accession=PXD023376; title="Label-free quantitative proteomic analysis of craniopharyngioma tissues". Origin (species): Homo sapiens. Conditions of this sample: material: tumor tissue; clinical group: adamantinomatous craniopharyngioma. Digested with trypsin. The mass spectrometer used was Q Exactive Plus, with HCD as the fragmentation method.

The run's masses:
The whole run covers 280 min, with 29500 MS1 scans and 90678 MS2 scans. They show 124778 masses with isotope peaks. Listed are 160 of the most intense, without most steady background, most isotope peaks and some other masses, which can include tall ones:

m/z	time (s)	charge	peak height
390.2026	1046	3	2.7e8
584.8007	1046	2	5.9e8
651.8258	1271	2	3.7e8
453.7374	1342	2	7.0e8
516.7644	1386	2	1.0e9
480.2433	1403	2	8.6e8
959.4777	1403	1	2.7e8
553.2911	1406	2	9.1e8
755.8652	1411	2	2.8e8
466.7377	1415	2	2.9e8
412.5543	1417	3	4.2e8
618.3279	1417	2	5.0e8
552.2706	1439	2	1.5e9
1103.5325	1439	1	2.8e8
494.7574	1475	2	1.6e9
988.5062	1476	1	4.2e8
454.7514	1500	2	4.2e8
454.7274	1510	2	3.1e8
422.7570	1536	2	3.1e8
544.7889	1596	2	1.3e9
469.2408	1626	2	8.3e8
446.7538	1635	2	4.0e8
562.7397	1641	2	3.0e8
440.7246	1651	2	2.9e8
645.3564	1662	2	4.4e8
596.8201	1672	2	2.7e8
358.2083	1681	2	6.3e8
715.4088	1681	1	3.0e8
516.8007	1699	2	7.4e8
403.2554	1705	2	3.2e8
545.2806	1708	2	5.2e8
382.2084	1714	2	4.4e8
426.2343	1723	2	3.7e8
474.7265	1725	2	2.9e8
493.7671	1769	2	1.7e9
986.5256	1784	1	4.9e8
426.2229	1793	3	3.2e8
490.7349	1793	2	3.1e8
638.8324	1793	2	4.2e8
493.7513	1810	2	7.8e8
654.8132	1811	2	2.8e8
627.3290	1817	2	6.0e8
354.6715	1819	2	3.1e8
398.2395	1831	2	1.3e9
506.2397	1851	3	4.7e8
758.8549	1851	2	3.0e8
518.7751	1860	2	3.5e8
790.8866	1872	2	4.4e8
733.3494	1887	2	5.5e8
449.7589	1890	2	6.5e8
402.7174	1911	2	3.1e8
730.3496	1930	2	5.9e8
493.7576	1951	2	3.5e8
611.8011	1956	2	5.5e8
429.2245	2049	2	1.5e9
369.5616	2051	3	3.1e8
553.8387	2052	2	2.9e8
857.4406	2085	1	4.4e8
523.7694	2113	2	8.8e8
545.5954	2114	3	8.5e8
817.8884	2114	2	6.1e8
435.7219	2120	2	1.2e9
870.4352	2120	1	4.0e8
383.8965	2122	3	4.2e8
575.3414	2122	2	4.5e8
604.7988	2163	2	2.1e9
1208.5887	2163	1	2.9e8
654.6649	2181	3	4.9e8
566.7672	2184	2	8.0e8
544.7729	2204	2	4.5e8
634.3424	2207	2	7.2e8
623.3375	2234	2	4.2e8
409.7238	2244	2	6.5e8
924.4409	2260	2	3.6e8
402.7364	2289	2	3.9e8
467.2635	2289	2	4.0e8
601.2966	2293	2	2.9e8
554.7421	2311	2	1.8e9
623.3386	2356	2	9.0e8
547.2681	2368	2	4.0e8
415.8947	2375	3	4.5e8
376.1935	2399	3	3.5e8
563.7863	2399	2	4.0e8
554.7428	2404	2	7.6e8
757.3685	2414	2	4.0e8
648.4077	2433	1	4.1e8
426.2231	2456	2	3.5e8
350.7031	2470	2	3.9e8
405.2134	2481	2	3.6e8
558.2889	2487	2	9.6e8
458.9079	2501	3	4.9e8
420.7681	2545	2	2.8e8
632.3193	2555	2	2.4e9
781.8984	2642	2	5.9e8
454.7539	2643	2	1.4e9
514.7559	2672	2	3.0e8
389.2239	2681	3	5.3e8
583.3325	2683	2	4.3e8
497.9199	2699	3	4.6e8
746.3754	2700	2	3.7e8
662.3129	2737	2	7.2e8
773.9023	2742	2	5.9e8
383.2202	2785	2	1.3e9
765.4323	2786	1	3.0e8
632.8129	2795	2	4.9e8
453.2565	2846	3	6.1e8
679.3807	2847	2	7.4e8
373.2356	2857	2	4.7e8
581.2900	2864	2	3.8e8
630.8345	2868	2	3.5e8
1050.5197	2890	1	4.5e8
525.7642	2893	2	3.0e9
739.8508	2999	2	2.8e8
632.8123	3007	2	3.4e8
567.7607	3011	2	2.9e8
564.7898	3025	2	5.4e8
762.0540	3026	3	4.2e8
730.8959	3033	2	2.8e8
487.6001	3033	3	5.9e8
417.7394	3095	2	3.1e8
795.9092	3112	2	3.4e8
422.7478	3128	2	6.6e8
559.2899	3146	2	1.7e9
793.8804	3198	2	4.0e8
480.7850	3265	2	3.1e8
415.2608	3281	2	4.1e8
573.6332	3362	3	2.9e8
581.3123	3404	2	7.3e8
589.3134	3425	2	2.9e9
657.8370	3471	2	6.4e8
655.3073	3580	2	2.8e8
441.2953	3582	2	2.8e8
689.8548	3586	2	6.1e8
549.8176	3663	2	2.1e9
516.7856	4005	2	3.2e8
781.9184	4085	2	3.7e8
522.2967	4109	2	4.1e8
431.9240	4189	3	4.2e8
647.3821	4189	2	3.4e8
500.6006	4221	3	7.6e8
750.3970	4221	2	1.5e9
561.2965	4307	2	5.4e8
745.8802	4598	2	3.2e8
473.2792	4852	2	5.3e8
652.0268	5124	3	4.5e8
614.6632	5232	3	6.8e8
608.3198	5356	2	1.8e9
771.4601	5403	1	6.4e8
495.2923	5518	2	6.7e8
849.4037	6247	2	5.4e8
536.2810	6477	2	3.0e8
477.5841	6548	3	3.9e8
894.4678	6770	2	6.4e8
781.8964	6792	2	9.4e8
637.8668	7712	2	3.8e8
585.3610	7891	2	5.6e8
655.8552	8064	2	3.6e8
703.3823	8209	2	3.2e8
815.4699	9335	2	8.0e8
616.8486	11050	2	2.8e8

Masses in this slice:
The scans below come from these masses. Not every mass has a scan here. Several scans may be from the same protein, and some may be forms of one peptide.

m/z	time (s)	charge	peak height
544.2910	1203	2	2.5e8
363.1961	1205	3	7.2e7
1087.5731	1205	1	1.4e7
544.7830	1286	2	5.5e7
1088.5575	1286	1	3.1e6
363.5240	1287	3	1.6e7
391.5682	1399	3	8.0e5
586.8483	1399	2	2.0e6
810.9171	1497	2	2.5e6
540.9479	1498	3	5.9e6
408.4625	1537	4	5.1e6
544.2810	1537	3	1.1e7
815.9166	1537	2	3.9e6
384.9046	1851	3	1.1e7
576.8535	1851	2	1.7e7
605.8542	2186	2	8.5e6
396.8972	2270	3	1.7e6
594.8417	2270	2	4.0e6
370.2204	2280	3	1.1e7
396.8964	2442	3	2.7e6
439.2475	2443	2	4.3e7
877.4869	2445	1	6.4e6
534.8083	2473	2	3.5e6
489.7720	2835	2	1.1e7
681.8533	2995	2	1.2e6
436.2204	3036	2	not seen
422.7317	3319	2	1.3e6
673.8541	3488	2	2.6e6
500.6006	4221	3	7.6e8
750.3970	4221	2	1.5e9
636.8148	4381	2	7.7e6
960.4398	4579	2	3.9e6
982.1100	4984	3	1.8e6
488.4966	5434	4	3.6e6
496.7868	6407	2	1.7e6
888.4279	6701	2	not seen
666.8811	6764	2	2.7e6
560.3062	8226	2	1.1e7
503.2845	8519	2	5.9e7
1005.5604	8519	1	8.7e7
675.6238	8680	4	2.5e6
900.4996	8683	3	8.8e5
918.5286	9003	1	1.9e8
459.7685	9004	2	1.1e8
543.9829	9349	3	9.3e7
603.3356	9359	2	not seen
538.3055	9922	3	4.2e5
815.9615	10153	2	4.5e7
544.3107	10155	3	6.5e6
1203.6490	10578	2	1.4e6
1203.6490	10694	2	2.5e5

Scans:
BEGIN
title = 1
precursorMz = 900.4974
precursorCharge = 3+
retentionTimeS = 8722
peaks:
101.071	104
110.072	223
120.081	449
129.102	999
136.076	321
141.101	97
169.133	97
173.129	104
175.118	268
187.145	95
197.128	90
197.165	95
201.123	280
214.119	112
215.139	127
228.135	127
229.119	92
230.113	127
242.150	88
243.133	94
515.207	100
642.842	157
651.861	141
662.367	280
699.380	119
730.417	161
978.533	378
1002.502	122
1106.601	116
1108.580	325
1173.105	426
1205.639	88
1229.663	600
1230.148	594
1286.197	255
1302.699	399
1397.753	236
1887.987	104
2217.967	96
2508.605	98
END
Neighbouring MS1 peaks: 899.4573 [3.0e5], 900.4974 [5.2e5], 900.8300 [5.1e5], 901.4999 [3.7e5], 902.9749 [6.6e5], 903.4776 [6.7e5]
Match: KLLEGEEN(deam)RITIPVQTFSNLQIR
ID confidence: more likely than not
From: Glial fibrillary acidic protein (GFAP, P14136), if the peptide is right
Ion assignments: 101.07 is immonium Q; 120.08 is immonium F; 169.13 is b3-H2O++; 175.12 is y1+; 187.15 is internal IT-CO; 197.13 is internal PV; 215.14 is internal IT; 228.14 is internal VQ; 230.11 is internal QT; 242.15 is internal LQ; 243.13 is internal LE; 642.84 is b11++; 651.86 is y11++; 699.38 is b12++; 730.42 is y6+; 978.53 is y8+; 1106.60 is y9+; 1108.58 is y19++; 1173.11 is y20++; 1229.66 is y21++; 1286.20 is y22++; 1302.70 is y11+; 1397.75 is b12+

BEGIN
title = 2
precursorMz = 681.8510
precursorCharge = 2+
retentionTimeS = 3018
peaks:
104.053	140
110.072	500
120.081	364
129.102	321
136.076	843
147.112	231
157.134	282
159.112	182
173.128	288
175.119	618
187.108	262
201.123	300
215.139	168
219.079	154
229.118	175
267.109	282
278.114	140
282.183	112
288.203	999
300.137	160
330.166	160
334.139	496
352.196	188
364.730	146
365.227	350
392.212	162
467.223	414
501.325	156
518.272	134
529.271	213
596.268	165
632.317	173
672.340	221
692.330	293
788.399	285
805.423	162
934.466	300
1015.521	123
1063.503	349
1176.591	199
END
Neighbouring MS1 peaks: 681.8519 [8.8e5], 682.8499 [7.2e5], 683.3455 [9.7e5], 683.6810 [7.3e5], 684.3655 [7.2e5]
Match: VSLEEIYHGSTK
ID confidence: almost certain
From: DnaJ homolog subfamily B member 5 (DNAJB5, O75953)
Ion assignments: 110.07 is immonium H; 129.10 is y1-H2O+; 136.08 is immonium Y; 147.11 is y1+; 159.11 is a2+; 187.11 is b2+; 282.18 is b3-H2O+; 330.17 is internal SLE; 392.21 is y4+; 529.27 is y5+; 632.32 is y11++; 692.33 is y6+; 788.40 is y7-NH3+; 805.42 is y7+; 934.47 is y8+; 1063.50 is y9+; 1176.59 is y10+

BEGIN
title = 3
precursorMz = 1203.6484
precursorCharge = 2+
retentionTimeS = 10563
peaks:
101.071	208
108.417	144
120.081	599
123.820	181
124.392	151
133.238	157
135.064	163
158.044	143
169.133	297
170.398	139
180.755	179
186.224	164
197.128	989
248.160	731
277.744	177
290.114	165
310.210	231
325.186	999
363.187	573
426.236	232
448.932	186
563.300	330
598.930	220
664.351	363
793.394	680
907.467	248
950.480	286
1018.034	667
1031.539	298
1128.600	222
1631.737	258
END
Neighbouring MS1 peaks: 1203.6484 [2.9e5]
Match: ITIPVQTFSN(deam)LQIRETSLDTK at M+1
ID confidence: less likely
Lower-ranked matches: ITIPVQ(deam)TFSNLQIRETSLDTK at M+1 - less likely; ITIPVQTFSNLQ(deam)IRETSLDTK at M+1 - less likely; ITIPVQTFSNLQIRETSLDTK at M+2 - less likely
Deamidation and a 13C precursor both add about 1 Da.
From: Glial fibrillary acidic protein (GFAP, P14136), if the peptide is right
Ion assignments for the first candidate: 101.07 is immonium Q; 120.08 is immonium F; 197.13 is b2-H2O+; 248.16 is y2+; 310.21 is b3-H2O+; 325.19 is internal PVQ; 363.19 is y3+; 426.24 is internal PVQT; 563.30 is y5+; 664.35 is y6+; 793.39 is y7+

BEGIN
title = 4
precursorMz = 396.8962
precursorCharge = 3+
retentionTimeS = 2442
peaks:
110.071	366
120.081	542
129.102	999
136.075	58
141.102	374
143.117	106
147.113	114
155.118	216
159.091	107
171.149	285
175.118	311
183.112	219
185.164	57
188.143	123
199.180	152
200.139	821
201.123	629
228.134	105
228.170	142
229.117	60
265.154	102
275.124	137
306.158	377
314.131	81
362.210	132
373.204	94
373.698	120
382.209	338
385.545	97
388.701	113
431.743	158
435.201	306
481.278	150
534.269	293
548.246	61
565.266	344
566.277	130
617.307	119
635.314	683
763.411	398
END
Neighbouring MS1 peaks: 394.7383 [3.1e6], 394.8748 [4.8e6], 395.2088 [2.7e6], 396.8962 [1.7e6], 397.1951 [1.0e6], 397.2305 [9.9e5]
Match: NIVVKTVEMR
ID confidence: almost certain
From: Glial fibrillary acidic protein (GFAP, P14136)
Ion assignments: 175.12 is y1+; 183.11 is internal TV-H2O; 200.14 is a2+; 201.12 is internal TV; 228.13 is b2+; 228.17 is internal VK; 229.12 is internal VE; 306.16 is y2+; 373.20 is y6-H2O++; 373.70 is y6-NH3++; 382.21 is y6++; 431.74 is y7++; 435.20 is y3+; 481.28 is y8++; 534.27 is y4+; 617.31 is y5-H2O+; 635.31 is y5+; 763.41 is y6+

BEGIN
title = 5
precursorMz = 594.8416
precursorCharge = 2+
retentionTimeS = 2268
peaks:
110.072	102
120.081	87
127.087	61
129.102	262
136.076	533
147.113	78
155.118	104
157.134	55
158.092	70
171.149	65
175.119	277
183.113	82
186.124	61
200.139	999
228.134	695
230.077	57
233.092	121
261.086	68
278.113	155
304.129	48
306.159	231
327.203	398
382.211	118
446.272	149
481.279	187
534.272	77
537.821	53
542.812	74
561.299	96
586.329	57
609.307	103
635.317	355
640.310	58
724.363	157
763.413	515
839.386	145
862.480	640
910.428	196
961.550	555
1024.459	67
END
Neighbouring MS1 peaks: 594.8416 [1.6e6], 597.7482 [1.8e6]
The same neutral mass as scan 4, at another charge, but 3 min earlier. The peaks in common include scan 4's b2+, y1+, y2+, y4+, y5+, y6+, y6++ and y8++.
Match: NIVVKTVEMR
ID confidence: almost certain
From: Glial fibrillary acidic protein (GFAP, P14136)
Ion assignments: 158.09 is y1-NH3+; 175.12 is y1+; 200.14 is a2+; 228.13 is b2+; 306.16 is y2+; 327.20 is b3+; 382.21 is y6++; 481.28 is y8++; 534.27 is y4+; 537.82 is y9++; 586.33 is prec-NH3++; 635.32 is y5+; 763.41 is y6+; 862.48 is y7+; 961.55 is y8+
Likely also present: YNADYDLSAR (2+), giving 278.11 is b2+; 446.27 is y4+; 561.30 is y5+; 724.36 is y6+; 839.39 is y7+; 910.43 is y8+

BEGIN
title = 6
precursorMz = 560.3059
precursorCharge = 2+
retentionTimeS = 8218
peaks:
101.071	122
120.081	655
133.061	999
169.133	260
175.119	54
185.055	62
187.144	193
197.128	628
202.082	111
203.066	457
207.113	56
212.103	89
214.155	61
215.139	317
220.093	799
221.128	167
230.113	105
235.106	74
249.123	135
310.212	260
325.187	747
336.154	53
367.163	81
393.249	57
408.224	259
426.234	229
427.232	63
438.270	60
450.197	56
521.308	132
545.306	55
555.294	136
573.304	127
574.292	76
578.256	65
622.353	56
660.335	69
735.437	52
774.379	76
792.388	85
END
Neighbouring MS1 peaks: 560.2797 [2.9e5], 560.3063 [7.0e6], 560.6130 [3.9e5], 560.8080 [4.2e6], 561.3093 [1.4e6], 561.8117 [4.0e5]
Match: ITIPVQTFSN
ID confidence: almost certain
From: Glial fibrillary acidic protein (GFAP, P14136)
Ion assignments: 101.07 is immonium Q; 120.08 is immonium F; 133.06 is y1+; 187.14 is a2+; 197.13 is b2-H2O+; 202.08 is y2-H2O+; 203.07 is y2-NH3+; 207.11 is internal FS-CO; 212.10 is internal QT-H2O; 215.14 is b2+; 220.09 is y2+; 221.13 is internal TF-CO; 230.11 is internal QT; 235.11 is internal FS; 249.12 is internal TF; 310.21 is b3-H2O+; 325.19 is internal PVQ; 336.15 is internal TFS; 367.16 is y3+; 426.23 is internal PVQT; 438.27 is internal IPVQ; 450.20 is y4-H2O+; 573.30 is internal PVQTF; 578.26 is y5-H2O+; 660.34 is internal PVQTFS; 735.44 is b7-H2O+; 774.38 is y7-H2O+; 792.39 is y7+

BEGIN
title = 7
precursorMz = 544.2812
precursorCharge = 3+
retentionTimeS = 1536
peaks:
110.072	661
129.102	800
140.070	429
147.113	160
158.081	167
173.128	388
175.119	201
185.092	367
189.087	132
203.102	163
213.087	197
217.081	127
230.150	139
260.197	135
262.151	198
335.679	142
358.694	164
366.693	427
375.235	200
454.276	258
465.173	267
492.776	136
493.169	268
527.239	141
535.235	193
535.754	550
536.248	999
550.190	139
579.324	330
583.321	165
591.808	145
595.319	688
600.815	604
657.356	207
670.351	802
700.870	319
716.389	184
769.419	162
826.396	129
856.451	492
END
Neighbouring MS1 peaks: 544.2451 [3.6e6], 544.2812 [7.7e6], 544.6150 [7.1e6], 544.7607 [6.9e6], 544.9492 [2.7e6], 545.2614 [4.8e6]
Match: ETSLDTKSVSEGHLK
ID confidence: almost certain
From: Glial fibrillary acidic protein (GFAP, P14136)
Ion assignments: 110.07 is immonium H; 129.10 is y1-H2O+; 147.11 is y1+; 203.10 is a2+; 213.09 is b2-H2O+; 260.20 is y2+; 335.68 is y6++; 454.28 is y4+; 492.78 is y9++; 583.32 is y5+; 591.81 is y11-H2O++; 600.82 is y11++; 657.36 is y12++; 670.35 is y6+; 700.87 is y13++; 769.42 is y7+; 856.45 is y8+

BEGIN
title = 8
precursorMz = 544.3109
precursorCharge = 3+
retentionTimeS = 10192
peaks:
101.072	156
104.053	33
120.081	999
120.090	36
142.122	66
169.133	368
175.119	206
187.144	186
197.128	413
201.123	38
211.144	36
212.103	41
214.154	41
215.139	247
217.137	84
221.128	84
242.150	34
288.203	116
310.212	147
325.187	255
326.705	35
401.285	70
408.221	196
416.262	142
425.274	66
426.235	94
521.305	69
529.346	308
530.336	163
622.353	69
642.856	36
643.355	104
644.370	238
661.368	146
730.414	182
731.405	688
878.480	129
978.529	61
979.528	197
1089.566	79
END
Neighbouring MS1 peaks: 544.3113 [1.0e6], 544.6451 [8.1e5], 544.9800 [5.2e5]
Compared with scan 6, the neutral mass is about 511.31 Da heavier. The peaks in common include scan 6's b2+. Moved by the same mass: scan 6's y1+ to 644.37 (y5+ here), y2+ to 731.41 (y6+ here), y3+ to 878.48 (y7+ here).
Match: ITIPVQTFSN(deam)LQIR
ID confidence: almost certain
From: Glial fibrillary acidic protein (GFAP, P14136)
Ion assignments: 101.07 is immonium Q; 120.08 is immonium F; 175.12 is y1+; 187.14 is a2+; 197.13 is b2-H2O+; 211.14 is internal IP; 214.15 is internal LQ-CO; 215.14 is b2+; 242.15 is internal LQ; 288.20 is y2+; 310.21 is b3-H2O+; 325.19 is internal PVQ; 416.26 is y3+; 425.27 is b4+; 426.24 is internal PVQT; 529.35 is y4+; 643.36 is y11-H2O++; 644.37 is y5+; 731.41 is y6+; 878.48 is y7+; 979.53 is y8+; 1089.57 is y9-H2O+

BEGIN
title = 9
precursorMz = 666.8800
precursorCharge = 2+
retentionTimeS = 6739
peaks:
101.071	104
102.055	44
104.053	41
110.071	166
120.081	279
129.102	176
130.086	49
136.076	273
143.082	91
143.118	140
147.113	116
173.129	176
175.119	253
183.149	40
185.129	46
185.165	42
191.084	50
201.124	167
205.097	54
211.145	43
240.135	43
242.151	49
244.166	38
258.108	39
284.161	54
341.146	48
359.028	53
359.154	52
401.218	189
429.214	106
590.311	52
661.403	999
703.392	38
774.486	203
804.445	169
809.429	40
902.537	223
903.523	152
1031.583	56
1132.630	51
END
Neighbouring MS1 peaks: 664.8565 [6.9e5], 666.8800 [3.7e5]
Match: LSTEQIPILYR
ID confidence: almost certain
From: Glutamine--fructose-6-phosphate aminotransferase [isomerizing] 2 (GFPT2, O94808)
Ion assignments: 101.07 is immonium Q; 102.06 is immonium E; 136.08 is immonium Y; 173.13 is a2+; 175.12 is y1+; 183.15 is internal IP-CO; 201.12 is b2+; 211.15 is internal IP; 242.15 is internal QI; 258.11 is internal EQ; 284.16 is b3-H2O+; 341.15 is internal TEQ-H2O; 359.15 is internal TEQ; 661.40 is y5+; 774.49 is y6+; 902.54 is y7+; 1031.58 is y8+; 1132.63 is y9+

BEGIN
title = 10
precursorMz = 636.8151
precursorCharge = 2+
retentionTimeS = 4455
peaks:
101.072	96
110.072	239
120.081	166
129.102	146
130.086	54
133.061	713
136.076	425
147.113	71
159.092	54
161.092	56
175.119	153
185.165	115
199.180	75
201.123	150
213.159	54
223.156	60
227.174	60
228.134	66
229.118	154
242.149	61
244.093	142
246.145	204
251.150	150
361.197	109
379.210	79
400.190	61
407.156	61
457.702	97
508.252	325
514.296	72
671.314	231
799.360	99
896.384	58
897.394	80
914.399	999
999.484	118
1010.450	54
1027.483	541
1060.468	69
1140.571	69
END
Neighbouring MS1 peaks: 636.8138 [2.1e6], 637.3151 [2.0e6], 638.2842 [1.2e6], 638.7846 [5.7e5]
Match: HLQEYQDLLN
ID confidence: almost certain
From: Glial fibrillary acidic protein (GFAP, P14136)
Ion assignments: 101.07 is immonium Q; 110.07 is immonium H; 133.06 is y1+; 136.08 is immonium Y; 199.18 is internal LL-CO; 223.16 is a2+; 227.17 is internal LL; 228.13 is y2-H2O+; 229.12 is y2-NH3+; 242.15 is internal LQ; 244.09 is internal QD; 246.15 is y2+; 251.15 is b2+; 361.20 is b3-H2O+; 379.21 is b3+; 400.19 is b6++; 407.16 is internal YQD; 457.70 is b7++; 508.25 is b4+; 671.31 is b5+; 896.38 is b7-H2O+; 914.40 is b7+; 999.48 is a8+; 1010.45 is b8-NH3+; 1027.48 is b8+; 1140.57 is b9+

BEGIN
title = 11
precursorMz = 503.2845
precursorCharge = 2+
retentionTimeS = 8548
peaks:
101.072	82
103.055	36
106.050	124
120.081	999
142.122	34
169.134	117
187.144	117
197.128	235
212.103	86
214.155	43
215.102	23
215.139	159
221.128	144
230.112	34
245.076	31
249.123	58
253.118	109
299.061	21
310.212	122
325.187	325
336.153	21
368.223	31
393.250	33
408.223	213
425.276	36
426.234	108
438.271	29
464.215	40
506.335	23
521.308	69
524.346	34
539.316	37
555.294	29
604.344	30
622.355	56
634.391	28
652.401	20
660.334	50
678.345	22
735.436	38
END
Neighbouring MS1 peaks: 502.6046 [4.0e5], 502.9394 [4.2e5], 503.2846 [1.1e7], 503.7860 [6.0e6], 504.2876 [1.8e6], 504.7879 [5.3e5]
Against scan 6, this peptide measures about 114.04 Da lighter. Recurring here: scan 6's b2+. Moved by the same mass: scan 6's y2+ to 106.05 (y1+ here), y3+ to 253.12 (y2+ here), y7+ to 678.35 (y6+ here).
Match: ITIPVQTFS
ID confidence: almost certain
From: Glial fibrillary acidic protein (GFAP, P14136)
Ion assignments: 101.07 is immonium Q; 106.05 is y1+; 120.08 is immonium F; 187.14 is a2+; 197.13 is b2-H2O+; 212.10 is internal QT-H2O; 215.14 is b2+; 221.13 is internal TF-CO; 230.11 is internal QT; 249.12 is internal TF; 253.12 is y2+; 310.21 is b3-H2O+; 325.19 is internal PVQ; 336.15 is y3-H2O+; 425.28 is b4+; 426.23 is internal PVQT; 438.27 is internal IPVQ; 464.22 is y4-H2O+; 506.34 is b5-H2O+; 524.35 is b5+; 634.39 is b6-H2O+; 652.40 is b6+; 660.33 is y6-H2O+; 678.35 is y6+; 735.44 is b7-H2O+

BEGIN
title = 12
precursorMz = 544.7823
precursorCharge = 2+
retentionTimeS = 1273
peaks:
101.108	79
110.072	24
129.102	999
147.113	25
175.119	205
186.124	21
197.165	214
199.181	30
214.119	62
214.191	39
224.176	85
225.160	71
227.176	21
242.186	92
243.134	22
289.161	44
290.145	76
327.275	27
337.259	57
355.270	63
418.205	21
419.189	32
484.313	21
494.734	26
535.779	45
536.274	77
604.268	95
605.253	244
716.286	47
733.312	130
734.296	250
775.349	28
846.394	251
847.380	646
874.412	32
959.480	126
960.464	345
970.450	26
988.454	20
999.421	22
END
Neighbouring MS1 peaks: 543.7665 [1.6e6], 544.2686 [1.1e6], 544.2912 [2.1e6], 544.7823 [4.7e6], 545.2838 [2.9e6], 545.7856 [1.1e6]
Match: KLLEGEEN(deam)R
ID confidence: highly likely
From: Glial fibrillary acidic protein (GFAP, P14136)
Ion assignments: 101.11 is a1+; 175.12 is y1+; 199.18 is internal LL-CO; 214.19 is a2+; 224.18 is b2-H2O+; 225.16 is b2-NH3+; 227.18 is internal LL; 242.19 is b2+; 243.13 is internal LE; 290.15 is y2+; 327.28 is a3+; 337.26 is b3-H2O+; 355.27 is b3+; 419.19 is y3+; 484.31 is b4+; 535.78 is prec-H2O++; 536.27 is prec-NH3++; 605.25 is y5+; 716.29 is y6-H2O+; 734.30 is y6+; 847.38 is y7+; 960.46 is y8+

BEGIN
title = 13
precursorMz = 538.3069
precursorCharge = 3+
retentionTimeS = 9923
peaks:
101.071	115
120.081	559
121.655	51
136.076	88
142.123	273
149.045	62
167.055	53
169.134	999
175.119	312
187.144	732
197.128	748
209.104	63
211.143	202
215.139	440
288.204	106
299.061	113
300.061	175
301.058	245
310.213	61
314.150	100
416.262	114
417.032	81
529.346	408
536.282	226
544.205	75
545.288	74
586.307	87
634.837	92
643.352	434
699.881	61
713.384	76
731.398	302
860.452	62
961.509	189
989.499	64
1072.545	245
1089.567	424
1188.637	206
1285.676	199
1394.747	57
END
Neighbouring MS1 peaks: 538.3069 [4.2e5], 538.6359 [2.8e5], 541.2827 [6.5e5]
Relative to scan 8, this peptide measures about 18.01 Da lighter. Shared peaks include that scan's b2+, y1+, y2+, y3+ and y4+. Moved by the same mass: that scan's y7+ to 860.45, y8+ to 961.51.
Match: ITIPVQTFSN(-nh3)LQIR
ID confidence: more likely than not
From: Glial fibrillary acidic protein (GFAP, P14136), if the peptide is right
Ion assignments: 101.07 is immonium Q; 120.08 is immonium F; 175.12 is y1+; 187.14 is a2+; 197.13 is b2-H2O+; 211.14 is internal IP; 215.14 is b2+; 288.20 is y2+; 310.21 is b3-H2O+; 416.26 is y3+; 529.35 is y4+; 536.28 is y9-H2O++; 545.29 is y9++; 586.31 is y10-NH3++; 634.84 is y11-NH3++; 643.35 is y11++; 860.45 is y7+; 961.51 is y8+; 1072.55 is y9-NH3+; 1089.57 is y9+; 1188.64 is y10+; 1285.68 is y11+

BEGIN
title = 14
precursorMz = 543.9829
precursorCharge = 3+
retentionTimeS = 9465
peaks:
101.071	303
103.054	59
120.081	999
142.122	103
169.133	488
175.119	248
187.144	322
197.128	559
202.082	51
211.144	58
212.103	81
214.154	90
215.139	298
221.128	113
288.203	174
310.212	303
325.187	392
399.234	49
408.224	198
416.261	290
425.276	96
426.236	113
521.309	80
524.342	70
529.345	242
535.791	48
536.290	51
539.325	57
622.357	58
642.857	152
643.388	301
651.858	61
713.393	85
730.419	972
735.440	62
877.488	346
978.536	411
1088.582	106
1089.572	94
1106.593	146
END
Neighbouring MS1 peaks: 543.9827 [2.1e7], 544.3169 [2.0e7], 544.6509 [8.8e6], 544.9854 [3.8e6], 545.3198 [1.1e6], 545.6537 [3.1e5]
Against scan 8, the neutral mass is about 0.98 Da lighter. Recurring here: scan 8's b2+, b4+, y1+, y2+, y3+ and y4+. Moved by the same mass: that scan's y5+ to 643.39, y6+ to 730.42, y7+ to 877.49, y8+ to 978.54.
Match: ITIPVQTFSNLQIR
ID confidence: almost certain
From: Glial fibrillary acidic protein (GFAP, P14136)
Ion assignments: 101.07 is immonium Q; 120.08 is immonium F; 175.12 is y1+; 187.14 is a2+; 197.13 is b2-H2O+; 202.08 is internal SN; 211.14 is internal IP; 215.14 is b2+; 288.20 is y2+; 310.21 is b3-H2O+; 325.19 is internal PVQ; 399.23 is y3-NH3+; 416.26 is y3+; 425.28 is b4+; 426.24 is internal PVQT; 524.34 is b5+; 529.35 is y4+; 642.86 is y11-H2O++; 643.39 is y5+; 651.86 is y11++; 713.39 is y6-NH3+; 730.42 is y6+; 735.44 is b7-H2O+; 877.49 is y7+; 978.54 is y8+; 1088.58 is y9-H2O+; 1089.57 is y9-NH3+; 1106.59 is y9+

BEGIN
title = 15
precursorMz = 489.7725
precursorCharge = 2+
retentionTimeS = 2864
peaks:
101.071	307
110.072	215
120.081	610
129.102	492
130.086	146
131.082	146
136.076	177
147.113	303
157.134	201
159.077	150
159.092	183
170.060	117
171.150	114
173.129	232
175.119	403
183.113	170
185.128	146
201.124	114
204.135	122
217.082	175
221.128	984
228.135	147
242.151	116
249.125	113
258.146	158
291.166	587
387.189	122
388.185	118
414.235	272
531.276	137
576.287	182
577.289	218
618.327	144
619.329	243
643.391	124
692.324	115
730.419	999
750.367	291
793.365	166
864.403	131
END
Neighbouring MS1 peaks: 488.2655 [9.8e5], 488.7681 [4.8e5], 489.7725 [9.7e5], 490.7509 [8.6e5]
Match: TFSNLQIR
ID confidence: about even
From: Glial fibrillary acidic protein (GFAP, P14136), if the peptide is right
Ion assignments: 101.07 is immonium Q; 120.08 is immonium F; 175.12 is y1+; 221.13 is a2+; 249.13 is b2+; 643.39 is y5+; 730.42 is y6+

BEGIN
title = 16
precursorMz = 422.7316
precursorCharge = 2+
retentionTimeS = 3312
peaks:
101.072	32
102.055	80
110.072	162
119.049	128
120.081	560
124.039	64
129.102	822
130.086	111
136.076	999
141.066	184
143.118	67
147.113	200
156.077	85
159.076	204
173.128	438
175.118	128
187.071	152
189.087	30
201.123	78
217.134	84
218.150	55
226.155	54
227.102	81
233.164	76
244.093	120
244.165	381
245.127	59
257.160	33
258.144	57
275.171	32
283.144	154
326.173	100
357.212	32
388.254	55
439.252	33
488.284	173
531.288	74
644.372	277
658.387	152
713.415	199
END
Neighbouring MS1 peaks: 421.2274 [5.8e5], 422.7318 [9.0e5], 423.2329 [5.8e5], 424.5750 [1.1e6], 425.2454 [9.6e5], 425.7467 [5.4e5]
Match: GEGLPFPK
ID confidence: almost certain
From: DnaJ homolog subfamily B member 5 (DNAJB5, O75953) (or a close relative)
Ion assignments: 102.06 is immonium E; 120.08 is immonium F; 129.10 is y1-H2O+; 130.09 is y1-NH3+; 147.11 is y1+; 159.08 is a2+; 187.07 is b2+; 226.16 is y2-H2O+; 244.09 is b3+; 244.17 is y2+; 488.28 is y4+; 658.39 is y6+

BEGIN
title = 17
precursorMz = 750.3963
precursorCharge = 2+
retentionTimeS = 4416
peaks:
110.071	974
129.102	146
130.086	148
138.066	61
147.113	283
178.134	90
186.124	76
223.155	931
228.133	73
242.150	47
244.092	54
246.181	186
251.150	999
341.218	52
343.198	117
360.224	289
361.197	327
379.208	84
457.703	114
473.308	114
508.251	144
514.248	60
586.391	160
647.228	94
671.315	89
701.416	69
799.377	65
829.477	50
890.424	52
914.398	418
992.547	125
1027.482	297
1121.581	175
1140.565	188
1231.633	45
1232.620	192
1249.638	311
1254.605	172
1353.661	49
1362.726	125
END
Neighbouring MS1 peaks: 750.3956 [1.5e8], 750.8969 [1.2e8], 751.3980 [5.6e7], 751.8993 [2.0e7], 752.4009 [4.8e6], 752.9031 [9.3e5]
Relative to scan 10, the neutral mass is about 227.16 Da heavier. The peaks in common include scan 10's b2+, b3+, b4+, b5+, b7+, b7++, b8+ and b9+. Moved by the same mass: scan 10's y1+ to 360.22 (y3+ here), y2+ to 473.31 (y4+ here).
Match: HLQEYQDLLNVK
ID confidence: almost certain
From: Glial fibrillary acidic protein (GFAP, P14136)
Ion assignments: 110.07 is immonium H; 129.10 is y1-H2O+; 130.09 is y1-NH3+; 147.11 is y1+; 223.16 is a2+; 228.13 is internal LN; 242.15 is internal LQ; 244.09 is internal QD; 246.18 is y2+; 251.15 is b2+; 341.22 is internal LLN; 343.20 is y3-NH3+; 360.22 is y3+; 361.20 is b3-H2O+; 379.21 is b3+; 457.70 is b7++; 473.31 is y4+; 508.25 is b4+; 514.25 is b8++; 586.39 is y5+; 671.32 is b5+; 701.42 is y6+; 799.38 is b6+; 829.48 is y7+; 914.40 is b7+; 992.55 is y8+; 1027.48 is b8+; 1121.58 is y9+; 1140.57 is b9+; 1231.63 is y10-H2O+; 1232.62 is y10-NH3+; 1249.64 is y10+; 1254.61 is b10+; 1362.73 is y11+

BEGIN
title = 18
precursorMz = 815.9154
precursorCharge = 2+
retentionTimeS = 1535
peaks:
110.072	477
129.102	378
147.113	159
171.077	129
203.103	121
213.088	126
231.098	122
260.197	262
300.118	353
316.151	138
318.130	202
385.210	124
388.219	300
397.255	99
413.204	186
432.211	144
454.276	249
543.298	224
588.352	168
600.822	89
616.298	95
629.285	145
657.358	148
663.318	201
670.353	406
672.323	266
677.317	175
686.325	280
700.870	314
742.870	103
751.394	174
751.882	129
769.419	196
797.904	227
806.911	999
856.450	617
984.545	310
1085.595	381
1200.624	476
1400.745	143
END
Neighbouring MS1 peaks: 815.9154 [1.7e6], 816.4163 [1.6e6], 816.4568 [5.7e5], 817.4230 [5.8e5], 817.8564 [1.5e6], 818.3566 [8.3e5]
Same neutral mass as scan 7, in a different charge state and at about the same time. Recurring here: that scan's y2+, y4+, y6+, y7+, y8+, y11++, y12++ and y13++.
Match: ETSLDTKSVSEGHLK
ID confidence: almost certain
From: Glial fibrillary acidic protein (GFAP, P14136)
Ion assignments: 110.07 is immonium H; 129.10 is y1-H2O+; 147.11 is y1+; 203.10 is a2+; 213.09 is b2-H2O+; 231.10 is b2+; 260.20 is y2+; 300.12 is b3-H2O+; 316.15 is internal SLD; 318.13 is b3+; 385.21 is y7++; 397.26 is y3+; 413.20 is b4-H2O+; 432.21 is internal DTKS; 454.28 is y4+; 543.30 is y10++; 600.82 is y11++; 629.29 is b6-H2O+; 657.36 is y12++; 670.35 is y6+; 677.32 is b13-H2O++; 686.33 is b13++; 700.87 is y13++; 742.87 is b14++; 751.39 is y14++; 769.42 is y7+; 806.91 is prec-H2O++; 856.45 is y8+; 984.55 is y9+; 1085.60 is y10+; 1200.62 is y11+; 1400.75 is y13+

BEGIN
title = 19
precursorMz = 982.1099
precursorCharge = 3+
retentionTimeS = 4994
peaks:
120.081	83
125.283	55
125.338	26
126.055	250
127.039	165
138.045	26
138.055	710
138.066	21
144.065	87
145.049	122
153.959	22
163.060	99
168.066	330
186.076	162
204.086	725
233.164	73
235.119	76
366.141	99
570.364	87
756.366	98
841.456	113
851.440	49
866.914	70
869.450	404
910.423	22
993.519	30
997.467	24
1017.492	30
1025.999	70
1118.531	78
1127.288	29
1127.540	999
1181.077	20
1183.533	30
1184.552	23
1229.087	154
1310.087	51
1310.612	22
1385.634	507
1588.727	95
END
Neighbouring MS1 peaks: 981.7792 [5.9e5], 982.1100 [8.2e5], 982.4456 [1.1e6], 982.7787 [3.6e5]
Match: none found

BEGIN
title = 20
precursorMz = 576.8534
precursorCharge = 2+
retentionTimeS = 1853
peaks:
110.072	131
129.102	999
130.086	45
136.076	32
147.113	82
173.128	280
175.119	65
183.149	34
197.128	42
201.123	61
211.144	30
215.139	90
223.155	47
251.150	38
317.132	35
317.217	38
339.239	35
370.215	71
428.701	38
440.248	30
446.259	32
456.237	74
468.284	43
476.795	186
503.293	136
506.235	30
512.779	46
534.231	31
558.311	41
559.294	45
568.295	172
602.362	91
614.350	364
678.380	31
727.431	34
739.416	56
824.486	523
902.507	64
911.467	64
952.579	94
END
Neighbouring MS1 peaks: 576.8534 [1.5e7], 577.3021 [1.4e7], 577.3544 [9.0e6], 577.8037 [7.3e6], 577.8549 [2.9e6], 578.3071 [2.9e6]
Match: TVKPIPAEGIK
ID confidence: almost certain
From: Aryl hydrocarbon receptor (AHR, P35869)
Ion assignments: 129.10 is y1-H2O+; 130.09 is y1-NH3+; 147.11 is y1+; 173.13 is a2+; 183.15 is internal PI-CO; 201.12 is b2+; 211.14 is internal PI; 317.22 is y3+; 339.24 is internal KPI; 446.26 is y4+; 468.28 is y9-NH3++; 476.80 is y9++; 614.35 is y6+; 727.43 is y7+; 824.49 is y8+; 952.58 is y9+

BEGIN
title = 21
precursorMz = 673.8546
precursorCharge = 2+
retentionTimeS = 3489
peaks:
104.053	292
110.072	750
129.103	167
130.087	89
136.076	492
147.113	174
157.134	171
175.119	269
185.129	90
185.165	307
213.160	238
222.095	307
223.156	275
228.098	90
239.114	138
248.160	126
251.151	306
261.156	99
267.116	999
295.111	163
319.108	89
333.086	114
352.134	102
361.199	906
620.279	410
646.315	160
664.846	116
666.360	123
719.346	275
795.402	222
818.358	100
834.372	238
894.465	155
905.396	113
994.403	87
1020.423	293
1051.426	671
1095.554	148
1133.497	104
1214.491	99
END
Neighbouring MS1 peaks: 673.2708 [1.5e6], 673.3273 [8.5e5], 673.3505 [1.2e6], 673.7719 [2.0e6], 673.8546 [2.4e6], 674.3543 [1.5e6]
Match: HTAEEYAALLTK
ID confidence: more likely than not
From: NmrA-like family domain-containing protein 1 (NMRAL1, Q9HBL8), if the peptide is right
Ion assignments: 110.07 is immonium H; 129.10 is y1-H2O+; 130.09 is y1-NH3+; 136.08 is immonium Y; 147.11 is y1+; 239.11 is b2+; 248.16 is y2+; 664.85 is prec-H2O++

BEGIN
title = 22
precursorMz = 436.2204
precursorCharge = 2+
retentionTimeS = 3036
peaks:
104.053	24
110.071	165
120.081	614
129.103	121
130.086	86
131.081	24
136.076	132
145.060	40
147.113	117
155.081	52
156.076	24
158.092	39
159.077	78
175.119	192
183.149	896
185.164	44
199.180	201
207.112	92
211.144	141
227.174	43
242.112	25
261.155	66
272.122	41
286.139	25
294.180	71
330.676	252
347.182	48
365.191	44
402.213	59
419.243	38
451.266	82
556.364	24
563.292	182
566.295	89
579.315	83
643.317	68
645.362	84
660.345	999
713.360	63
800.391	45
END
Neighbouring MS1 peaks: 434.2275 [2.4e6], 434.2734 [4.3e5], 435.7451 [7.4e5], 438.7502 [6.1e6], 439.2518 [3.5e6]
Match: ASFDYLR
ID confidence: almost certain
From: Sesquipedalian-1 (PHETA1, Q8N4B1)
Ion assignments: 120.08 is immonium F; 131.08 is a2+; 136.08 is immonium Y; 158.09 is y1-NH3+; 159.08 is b2+; 175.12 is y1+; 451.27 is y3+; 566.30 is y4+; 713.36 is y5+; 800.39 is y6+

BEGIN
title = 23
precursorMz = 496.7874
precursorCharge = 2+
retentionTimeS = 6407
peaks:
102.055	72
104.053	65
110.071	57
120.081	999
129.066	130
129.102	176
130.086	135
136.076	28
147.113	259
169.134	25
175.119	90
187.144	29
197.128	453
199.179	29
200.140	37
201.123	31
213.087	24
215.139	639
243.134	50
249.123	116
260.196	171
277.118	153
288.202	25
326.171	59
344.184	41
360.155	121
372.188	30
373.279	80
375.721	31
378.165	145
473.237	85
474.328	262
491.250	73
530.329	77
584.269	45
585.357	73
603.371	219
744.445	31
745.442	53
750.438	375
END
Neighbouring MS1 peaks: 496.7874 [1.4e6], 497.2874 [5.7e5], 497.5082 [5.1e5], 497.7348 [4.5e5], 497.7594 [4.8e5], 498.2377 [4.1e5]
Match: EIFETLIK
ID confidence: almost certain
From: Glutamine--fructose-6-phosphate aminotransferase [isomerizing] 2 (GFPT2, O94808)
Ion assignments: 102.06 is a1+; 120.08 is immonium F; 129.10 is y1-H2O+; 130.09 is y1-NH3+; 147.11 is y1+; 215.14 is a2+; 243.13 is b2+; 249.12 is internal FE-CO; 260.20 is y2+; 277.12 is internal FE; 326.17 is internal ETL-H2O; 344.18 is internal ETL; 360.16 is internal FET-H2O; 372.19 is b3-H2O+; 373.28 is y3+; 375.72 is y6++; 378.17 is internal FET; 474.33 is y4+; 491.25 is internal IFET; 585.36 is y5-H2O+; 603.37 is y5+; 750.44 is y6+

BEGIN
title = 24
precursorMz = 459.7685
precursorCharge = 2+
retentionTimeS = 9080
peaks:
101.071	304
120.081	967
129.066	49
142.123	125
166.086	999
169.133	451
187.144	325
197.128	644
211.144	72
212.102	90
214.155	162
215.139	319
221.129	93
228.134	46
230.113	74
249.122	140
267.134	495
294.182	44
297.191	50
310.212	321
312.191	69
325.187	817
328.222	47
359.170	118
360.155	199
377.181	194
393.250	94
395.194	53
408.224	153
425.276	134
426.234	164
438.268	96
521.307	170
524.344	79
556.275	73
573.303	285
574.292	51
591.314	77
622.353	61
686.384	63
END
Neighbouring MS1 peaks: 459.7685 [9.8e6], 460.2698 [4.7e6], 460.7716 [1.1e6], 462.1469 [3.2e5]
Compared with scan 11, the neutral mass is about 87.03 Da lighter. The peaks in common include that scan's b2+, b4+ and b5+. Moved by the same mass: that scan's y2+ to 166.09 (y1+ here), y6+ to 591.31 (y5+ here).
Match: ITIPVQTF
ID confidence: almost certain
From: Glial fibrillary acidic protein (GFAP, P14136)
Ion assignments: 101.07 is immonium Q; 120.08 is immonium F; 166.09 is y1+; 187.14 is a2+; 197.13 is b2-H2O+; 211.14 is internal IP; 212.10 is internal QT-H2O; 215.14 is b2+; 228.13 is internal VQ; 230.11 is internal QT; 249.12 is y2-H2O+; 267.13 is y2+; 294.18 is internal TIP-H2O; 310.21 is b3-H2O+; 312.19 is internal TIP; 325.19 is internal PVQ; 328.22 is b3+; 377.18 is y3-H2O+; 395.19 is y3+; 425.28 is b4+; 426.23 is internal PVQT; 438.27 is internal IPVQ; 524.34 is b5+; 573.30 is y5-H2O+; 574.29 is y5-NH3+; 591.31 is y5+; 686.38 is y6-H2O+

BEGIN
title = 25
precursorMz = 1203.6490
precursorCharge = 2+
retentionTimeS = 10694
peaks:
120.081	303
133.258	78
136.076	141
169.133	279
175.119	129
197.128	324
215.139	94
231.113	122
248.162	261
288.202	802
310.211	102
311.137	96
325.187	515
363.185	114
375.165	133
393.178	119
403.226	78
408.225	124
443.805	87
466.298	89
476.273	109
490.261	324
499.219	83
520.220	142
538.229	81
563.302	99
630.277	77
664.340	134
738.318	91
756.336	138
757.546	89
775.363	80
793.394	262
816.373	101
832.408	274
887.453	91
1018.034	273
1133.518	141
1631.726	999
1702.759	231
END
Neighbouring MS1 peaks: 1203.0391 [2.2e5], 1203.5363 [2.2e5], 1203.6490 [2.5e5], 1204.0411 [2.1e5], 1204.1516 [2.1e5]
Match: ITIPVQTFSN(deam)LQIRETSLDTK at M+1
ID confidence: about even
Lower-ranked matches: ITIPVQ(deam)TFSNLQIRETSLDTK at M+1 - less likely; ITIPVQTFSNLQ(deam)IRETSLDTK at M+1 - less likely; ITIPVQTFSNLQIRETSLDTK at M+2 - less likely
Deamidation and a 13C precursor both add about 1 Da.
From: Glial fibrillary acidic protein (GFAP, P14136)
Ion assignments for the first candidate: 120.08 is immonium F; 197.13 is b2-H2O+; 215.14 is b2+; 248.16 is y2+; 310.21 is b3-H2O+; 325.19 is internal PVQ; 363.19 is y3+; 476.27 is y4+; 563.30 is y5+; 664.34 is y6+; 793.39 is y7+

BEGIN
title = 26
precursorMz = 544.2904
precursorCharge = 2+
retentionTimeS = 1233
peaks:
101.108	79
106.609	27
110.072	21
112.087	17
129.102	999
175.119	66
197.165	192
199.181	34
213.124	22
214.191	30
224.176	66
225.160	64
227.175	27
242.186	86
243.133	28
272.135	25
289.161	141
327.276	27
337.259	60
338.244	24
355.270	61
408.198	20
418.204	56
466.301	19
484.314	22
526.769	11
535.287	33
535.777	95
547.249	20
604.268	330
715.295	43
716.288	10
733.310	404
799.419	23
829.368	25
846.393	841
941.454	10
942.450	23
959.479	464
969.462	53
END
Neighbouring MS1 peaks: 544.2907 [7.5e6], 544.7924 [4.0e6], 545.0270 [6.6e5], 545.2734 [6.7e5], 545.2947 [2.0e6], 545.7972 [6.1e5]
Relative to scan 12, this peptide measures about 0.98 Da lighter. Recurring here: that scan's b2+, b3+, b4+ and y1+. Shifted by that mass: that scan's y2+ to 289.16, y3+ to 418.20, y5+ to 604.27, y6+ to 733.31, y7+ to 846.39.
Match: KLLEGEENR
ID confidence: almost certain
From: Glial fibrillary acidic protein (GFAP, P14136)
Ion assignments: 101.11 is a1+; 112.09 is immonium R-NH3; 175.12 is y1+; 199.18 is internal LL-CO; 214.19 is a2+; 224.18 is b2-H2O+; 225.16 is b2-NH3+; 227.18 is internal LL; 242.19 is b2+; 243.13 is internal LE; 272.14 is y2-NH3+; 289.16 is y2+; 327.28 is a3+; 337.26 is b3-H2O+; 338.24 is b3-NH3+; 355.27 is b3+; 418.20 is y3+; 466.30 is b4-H2O+; 484.31 is b4+; 535.29 is prec-H2O++; 535.78 is prec-NH3++; 547.25 is y4+; 604.27 is y5+; 715.30 is y6-H2O+; 716.29 is y6-NH3+; 733.31 is y6+; 799.42 is b7+; 829.37 is y7-NH3+; 846.39 is y7+; 942.45 is y8-NH3+; 959.48 is y8+

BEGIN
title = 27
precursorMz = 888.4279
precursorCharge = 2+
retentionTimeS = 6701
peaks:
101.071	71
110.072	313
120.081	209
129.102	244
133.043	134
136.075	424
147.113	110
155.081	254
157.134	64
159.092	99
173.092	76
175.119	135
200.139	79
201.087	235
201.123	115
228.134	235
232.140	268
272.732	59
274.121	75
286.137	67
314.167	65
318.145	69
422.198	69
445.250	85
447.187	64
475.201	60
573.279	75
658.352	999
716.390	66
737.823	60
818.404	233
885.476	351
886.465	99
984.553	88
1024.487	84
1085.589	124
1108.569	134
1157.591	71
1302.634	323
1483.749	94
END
Match: EALC(cam)GC(cam)TVNIPTIDGR
ID confidence: almost certain
From: DnaJ homolog subfamily B member 5 (DNAJB5, O75953)
Ion assignments: 133.04 is immonium C(cam); 173.09 is a2+; 175.12 is y1+; 200.14 is internal NI-CO; 201.09 is b2+; 201.12 is internal TV; 228.13 is internal NI; 232.14 is y2+; 274.12 is internal LC(cam); 286.14 is internal IDG; 314.17 is b3+; 658.35 is y6+; 885.48 is y8+; 984.55 is y9+; 1085.59 is y10+; 1302.63 is y12+

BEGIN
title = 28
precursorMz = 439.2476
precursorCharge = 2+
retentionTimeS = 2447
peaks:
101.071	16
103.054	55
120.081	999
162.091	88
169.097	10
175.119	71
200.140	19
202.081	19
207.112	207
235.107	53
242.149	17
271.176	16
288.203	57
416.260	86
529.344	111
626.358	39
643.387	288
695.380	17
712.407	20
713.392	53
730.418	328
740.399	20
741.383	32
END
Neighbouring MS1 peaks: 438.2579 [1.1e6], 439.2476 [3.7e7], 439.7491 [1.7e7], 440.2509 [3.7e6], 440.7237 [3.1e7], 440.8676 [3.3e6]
Against scan 14, the neutral mass is about 752.45 Da lighter. The peaks in common include scan 14's y1+, y2+, y3+, y4+, y5+ and y6+.
Match: FSNLQIR
ID confidence: almost certain
From: Glial fibrillary acidic protein (GFAP, P14136)
Ion assignments: 101.07 is immonium Q; 120.08 is immonium F; 175.12 is y1+; 202.08 is internal SN; 207.11 is a2+; 235.11 is b2+; 242.15 is internal LQ; 271.18 is y2-NH3+; 288.20 is y2+; 416.26 is y3+; 529.34 is y4+; 626.36 is y5-NH3+; 643.39 is y5+; 712.41 is y6-H2O+; 713.39 is y6-NH3+; 730.42 is y6+

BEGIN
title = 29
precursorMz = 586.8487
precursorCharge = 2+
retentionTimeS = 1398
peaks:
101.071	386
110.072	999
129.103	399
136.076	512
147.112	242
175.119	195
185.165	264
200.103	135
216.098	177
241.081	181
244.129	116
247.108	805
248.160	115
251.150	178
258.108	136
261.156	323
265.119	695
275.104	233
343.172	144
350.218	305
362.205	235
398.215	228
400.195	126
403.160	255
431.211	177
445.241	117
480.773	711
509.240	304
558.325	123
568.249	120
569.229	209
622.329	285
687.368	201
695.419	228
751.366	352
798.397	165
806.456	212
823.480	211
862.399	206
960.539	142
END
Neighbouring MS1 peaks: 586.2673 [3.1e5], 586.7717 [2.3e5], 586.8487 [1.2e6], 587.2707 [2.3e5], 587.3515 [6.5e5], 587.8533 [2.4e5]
Match: VLHQALLHNK
ID confidence: almost certain
From: ATP-binding cassette sub-family C member 3 (ABCC3, O15438)
Ion assignments: 101.07 is immonium Q; 110.07 is immonium H; 129.10 is y1-H2O+; 147.11 is y1+; 185.17 is a2+; 244.13 is y2-NH3+; 261.16 is y2+; 350.22 is b3+; 398.22 is y3+; 480.77 is y8++; 695.42 is y6+; 806.46 is y7-NH3+; 823.48 is y7+; 960.54 is y8+

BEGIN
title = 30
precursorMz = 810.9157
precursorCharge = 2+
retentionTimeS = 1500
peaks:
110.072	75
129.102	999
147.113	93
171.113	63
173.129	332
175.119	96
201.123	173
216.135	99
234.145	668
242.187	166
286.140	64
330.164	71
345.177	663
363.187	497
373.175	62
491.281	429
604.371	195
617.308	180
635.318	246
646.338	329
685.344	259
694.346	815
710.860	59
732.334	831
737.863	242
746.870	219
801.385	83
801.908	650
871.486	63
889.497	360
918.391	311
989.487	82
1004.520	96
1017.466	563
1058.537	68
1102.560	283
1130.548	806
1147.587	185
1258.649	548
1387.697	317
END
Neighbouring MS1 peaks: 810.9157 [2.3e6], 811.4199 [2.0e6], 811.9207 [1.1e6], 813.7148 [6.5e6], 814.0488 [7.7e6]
Match: TVEMRDGEVIKESK
ID confidence: almost certain
From: Glial fibrillary acidic protein (GFAP, P14136)
Ion assignments: 129.10 is y1-H2O+; 147.11 is y1+; 173.13 is a2+; 201.12 is b2+; 216.14 is y2-H2O+; 234.15 is y2+; 242.19 is internal IK; 286.14 is internal GEV; 330.16 is b3+; 345.18 is y3-H2O+; 363.19 is y3+; 491.28 is y4+; 604.37 is y5+; 617.31 is b5+; 646.34 is y11++; 685.34 is b12-H2O++; 694.35 is b12++; 710.86 is y12++; 732.33 is b6+; 737.86 is b13++; 801.91 is prec-H2O++; 871.49 is y8-H2O+; 889.50 is y8+; 918.39 is b8+; 1004.52 is y9+; 1017.47 is b9+; 1102.56 is a10+; 1130.55 is b10+; 1258.65 is b11+; 1387.70 is b12+

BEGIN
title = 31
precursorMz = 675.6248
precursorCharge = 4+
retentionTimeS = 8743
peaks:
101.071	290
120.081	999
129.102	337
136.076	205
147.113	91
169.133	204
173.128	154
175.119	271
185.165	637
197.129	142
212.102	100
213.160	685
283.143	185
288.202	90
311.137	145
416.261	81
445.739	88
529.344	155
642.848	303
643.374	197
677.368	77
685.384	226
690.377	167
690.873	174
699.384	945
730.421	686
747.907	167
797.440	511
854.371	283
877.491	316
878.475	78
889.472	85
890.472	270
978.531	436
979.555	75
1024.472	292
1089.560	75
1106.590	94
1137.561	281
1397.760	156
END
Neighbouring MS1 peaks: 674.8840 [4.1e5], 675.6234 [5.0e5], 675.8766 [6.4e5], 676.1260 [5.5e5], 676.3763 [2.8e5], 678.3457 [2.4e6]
Compared with scan 8, this peptide measures about 1068.56 Da heavier. Recurring here: that scan's y1+, y2+, y3+ and y4+.
Match: KLLEGEEN(deam)RITIPVQTFSNLQIR
ID confidence: highly likely
From: Glial fibrillary acidic protein (GFAP, P14136)
Ion assignments: 101.07 is immonium Q; 120.08 is immonium F; 169.13 is b3-H2O++; 175.12 is y1+; 197.13 is internal PV; 288.20 is y2+; 416.26 is y3+; 529.34 is y4+; 642.85 is b11++; 677.37 is y17+++; 690.38 is b12-H2O++; 690.87 is b12-NH3++; 699.38 is b12++; 730.42 is y6+; 747.91 is b13++; 797.44 is b14++; 877.49 is y7+; 978.53 is y8+; 1089.56 is y9-NH3+; 1106.59 is y9+; 1397.76 is b12+

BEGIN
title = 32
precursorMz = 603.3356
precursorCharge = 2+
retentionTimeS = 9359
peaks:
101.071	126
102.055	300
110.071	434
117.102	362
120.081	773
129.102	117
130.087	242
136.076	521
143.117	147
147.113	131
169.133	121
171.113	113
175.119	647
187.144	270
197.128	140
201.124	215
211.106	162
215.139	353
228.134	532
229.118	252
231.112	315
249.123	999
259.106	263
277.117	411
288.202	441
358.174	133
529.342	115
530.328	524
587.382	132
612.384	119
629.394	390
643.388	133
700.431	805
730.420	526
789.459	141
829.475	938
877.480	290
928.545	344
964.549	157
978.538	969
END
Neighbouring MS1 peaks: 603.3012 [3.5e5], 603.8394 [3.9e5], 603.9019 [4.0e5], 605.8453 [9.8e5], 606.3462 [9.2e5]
Against scan 28, the neutral mass is about 328.18 Da heavier. Recurring here: that scan's y1+, y2+, y4+, y5+ and y6+.
Match: VQTFSNLQIR
ID confidence: almost certain
From: Glial fibrillary acidic protein (GFAP, P14136)
Ion assignments: 101.07 is immonium Q; 120.08 is immonium F; 175.12 is y1+; 211.11 is b2-NH3+; 228.13 is b2+; 288.20 is y2+; 529.34 is y4+; 643.39 is y5+; 730.42 is y6+; 978.54 is y8+
Likely also present: EFVEAVLELR (2+), giving 277.12 is b2+; 530.33 is y4+; 629.39 is y5+; 700.43 is y6+; 829.48 is y7+; 928.55 is y8+

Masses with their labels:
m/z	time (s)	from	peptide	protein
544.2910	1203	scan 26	KLLEGEENR	GFAP
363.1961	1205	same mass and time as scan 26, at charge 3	KLLEGEENR	GFAP
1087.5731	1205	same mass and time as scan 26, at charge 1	KLLEGEENR	GFAP
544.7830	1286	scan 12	KLLEGEEN(deam)R	GFAP
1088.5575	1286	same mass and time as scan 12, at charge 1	KLLEGEEN(deam)R	GFAP
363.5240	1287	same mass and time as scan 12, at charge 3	KLLEGEEN(deam)R	GFAP
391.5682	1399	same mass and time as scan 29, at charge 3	VLHQALLHNK	ABCC3
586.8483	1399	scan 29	VLHQALLHNK	ABCC3
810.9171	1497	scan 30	TVEMRDGEVIKESK	GFAP
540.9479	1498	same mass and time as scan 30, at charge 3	TVEMRDGEVIKESK	GFAP
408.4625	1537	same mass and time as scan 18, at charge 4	ETSLDTKSVSEGHLK	GFAP
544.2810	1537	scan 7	ETSLDTKSVSEGHLK	GFAP
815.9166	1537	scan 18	ETSLDTKSVSEGHLK	GFAP
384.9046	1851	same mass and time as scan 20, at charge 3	TVKPIPAEGIK	AHR
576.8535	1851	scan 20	TVKPIPAEGIK	AHR
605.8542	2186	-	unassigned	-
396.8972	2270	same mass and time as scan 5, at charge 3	NIVVKTVEMR	GFAP
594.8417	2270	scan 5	NIVVKTVEMR	GFAP
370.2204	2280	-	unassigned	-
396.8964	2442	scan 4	NIVVKTVEMR	GFAP
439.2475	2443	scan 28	FSNLQIR	GFAP
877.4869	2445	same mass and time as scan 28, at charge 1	FSNLQIR	GFAP
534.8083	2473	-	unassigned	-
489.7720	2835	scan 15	TFSNLQIR (only a guess)	GFAP, if the peptide is right
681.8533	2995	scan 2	VSLEEIYHGSTK	DNAJB5
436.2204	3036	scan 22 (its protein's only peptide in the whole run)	ASFDYLR	PHETA1 (rests on one peptide)
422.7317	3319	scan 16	GEGLPFPK	DNAJB5 (or a close relative)
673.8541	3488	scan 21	HTAEEYAALLTK (uncertain)	NMRAL1, if the peptide is right
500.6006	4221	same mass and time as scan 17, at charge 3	HLQEYQDLLNVK	GFAP
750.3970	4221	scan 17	HLQEYQDLLNVK	GFAP
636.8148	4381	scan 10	HLQEYQDLLN	GFAP
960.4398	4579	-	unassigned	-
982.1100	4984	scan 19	unassigned	-
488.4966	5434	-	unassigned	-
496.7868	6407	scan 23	EIFETLIK	GFPT2
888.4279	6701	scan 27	EALC(cam)GC(cam)TVNIPTIDGR	DNAJB5
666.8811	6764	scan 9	LSTEQIPILYR	GFPT2
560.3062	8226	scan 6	ITIPVQTFSN	GFAP
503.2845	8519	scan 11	ITIPVQTFS	GFAP
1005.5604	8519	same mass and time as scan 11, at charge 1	ITIPVQTFS	GFAP
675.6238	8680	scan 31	KLLEGEEN(deam)RITIPVQTFSNLQIR	GFAP
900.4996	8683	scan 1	KLLEGEEN(deam)RITIPVQTFSNLQIR (uncertain)	GFAP, if the peptide is right
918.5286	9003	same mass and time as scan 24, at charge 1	ITIPVQTF	GFAP
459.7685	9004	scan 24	ITIPVQTF	GFAP
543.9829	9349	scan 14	ITIPVQTFSNLQIR	GFAP
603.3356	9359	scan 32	VQTFSNLQIR	GFAP
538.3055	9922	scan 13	ITIPVQTFSN(-nh3)LQIR (uncertain)	GFAP, if the peptide is right
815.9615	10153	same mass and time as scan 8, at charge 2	ITIPVQTFSN(deam)LQIR	GFAP
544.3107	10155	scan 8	ITIPVQTFSN(deam)LQIR	GFAP
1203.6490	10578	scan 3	ITIPVQTFSN(deam)LQIRETSLDTK at M+1 (only a guess)	GFAP, if the peptide is right
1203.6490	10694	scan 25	ITIPVQTFSN(deam)LQIRETSLDTK at M+1 (uncertain)	GFAP

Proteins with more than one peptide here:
- Scans 2, 16 and 27: 3 peptides of DnaJ homolog subfamily B member 5 (DNAJB5, O75953). These scans cover residues 177-188, 271-286 and 306-313 of its 348 residues. 1 of the peptides could also come from a close relative.
- Scans 4, 5, 6, 7, 8, 10, 11, 12, 14, 17, 18, 24, 25, 26, 28, 30, 31 and 32: 14 peptides of Glial fibrillary acidic protein (GFAP, P14136). These scans cover residues 345-356, 368-405 and 407-425 of its 432 residues. Scans 1, 3, 13 and 15 may belong here too.
- Scans 9 and 23: 2 peptides of Glutamine--fructose-6-phosphate aminotransferase [isomerizing] 2 (GFPT2, O94808). These scans cover residues 18-25 and 214-224 of its 682 residues.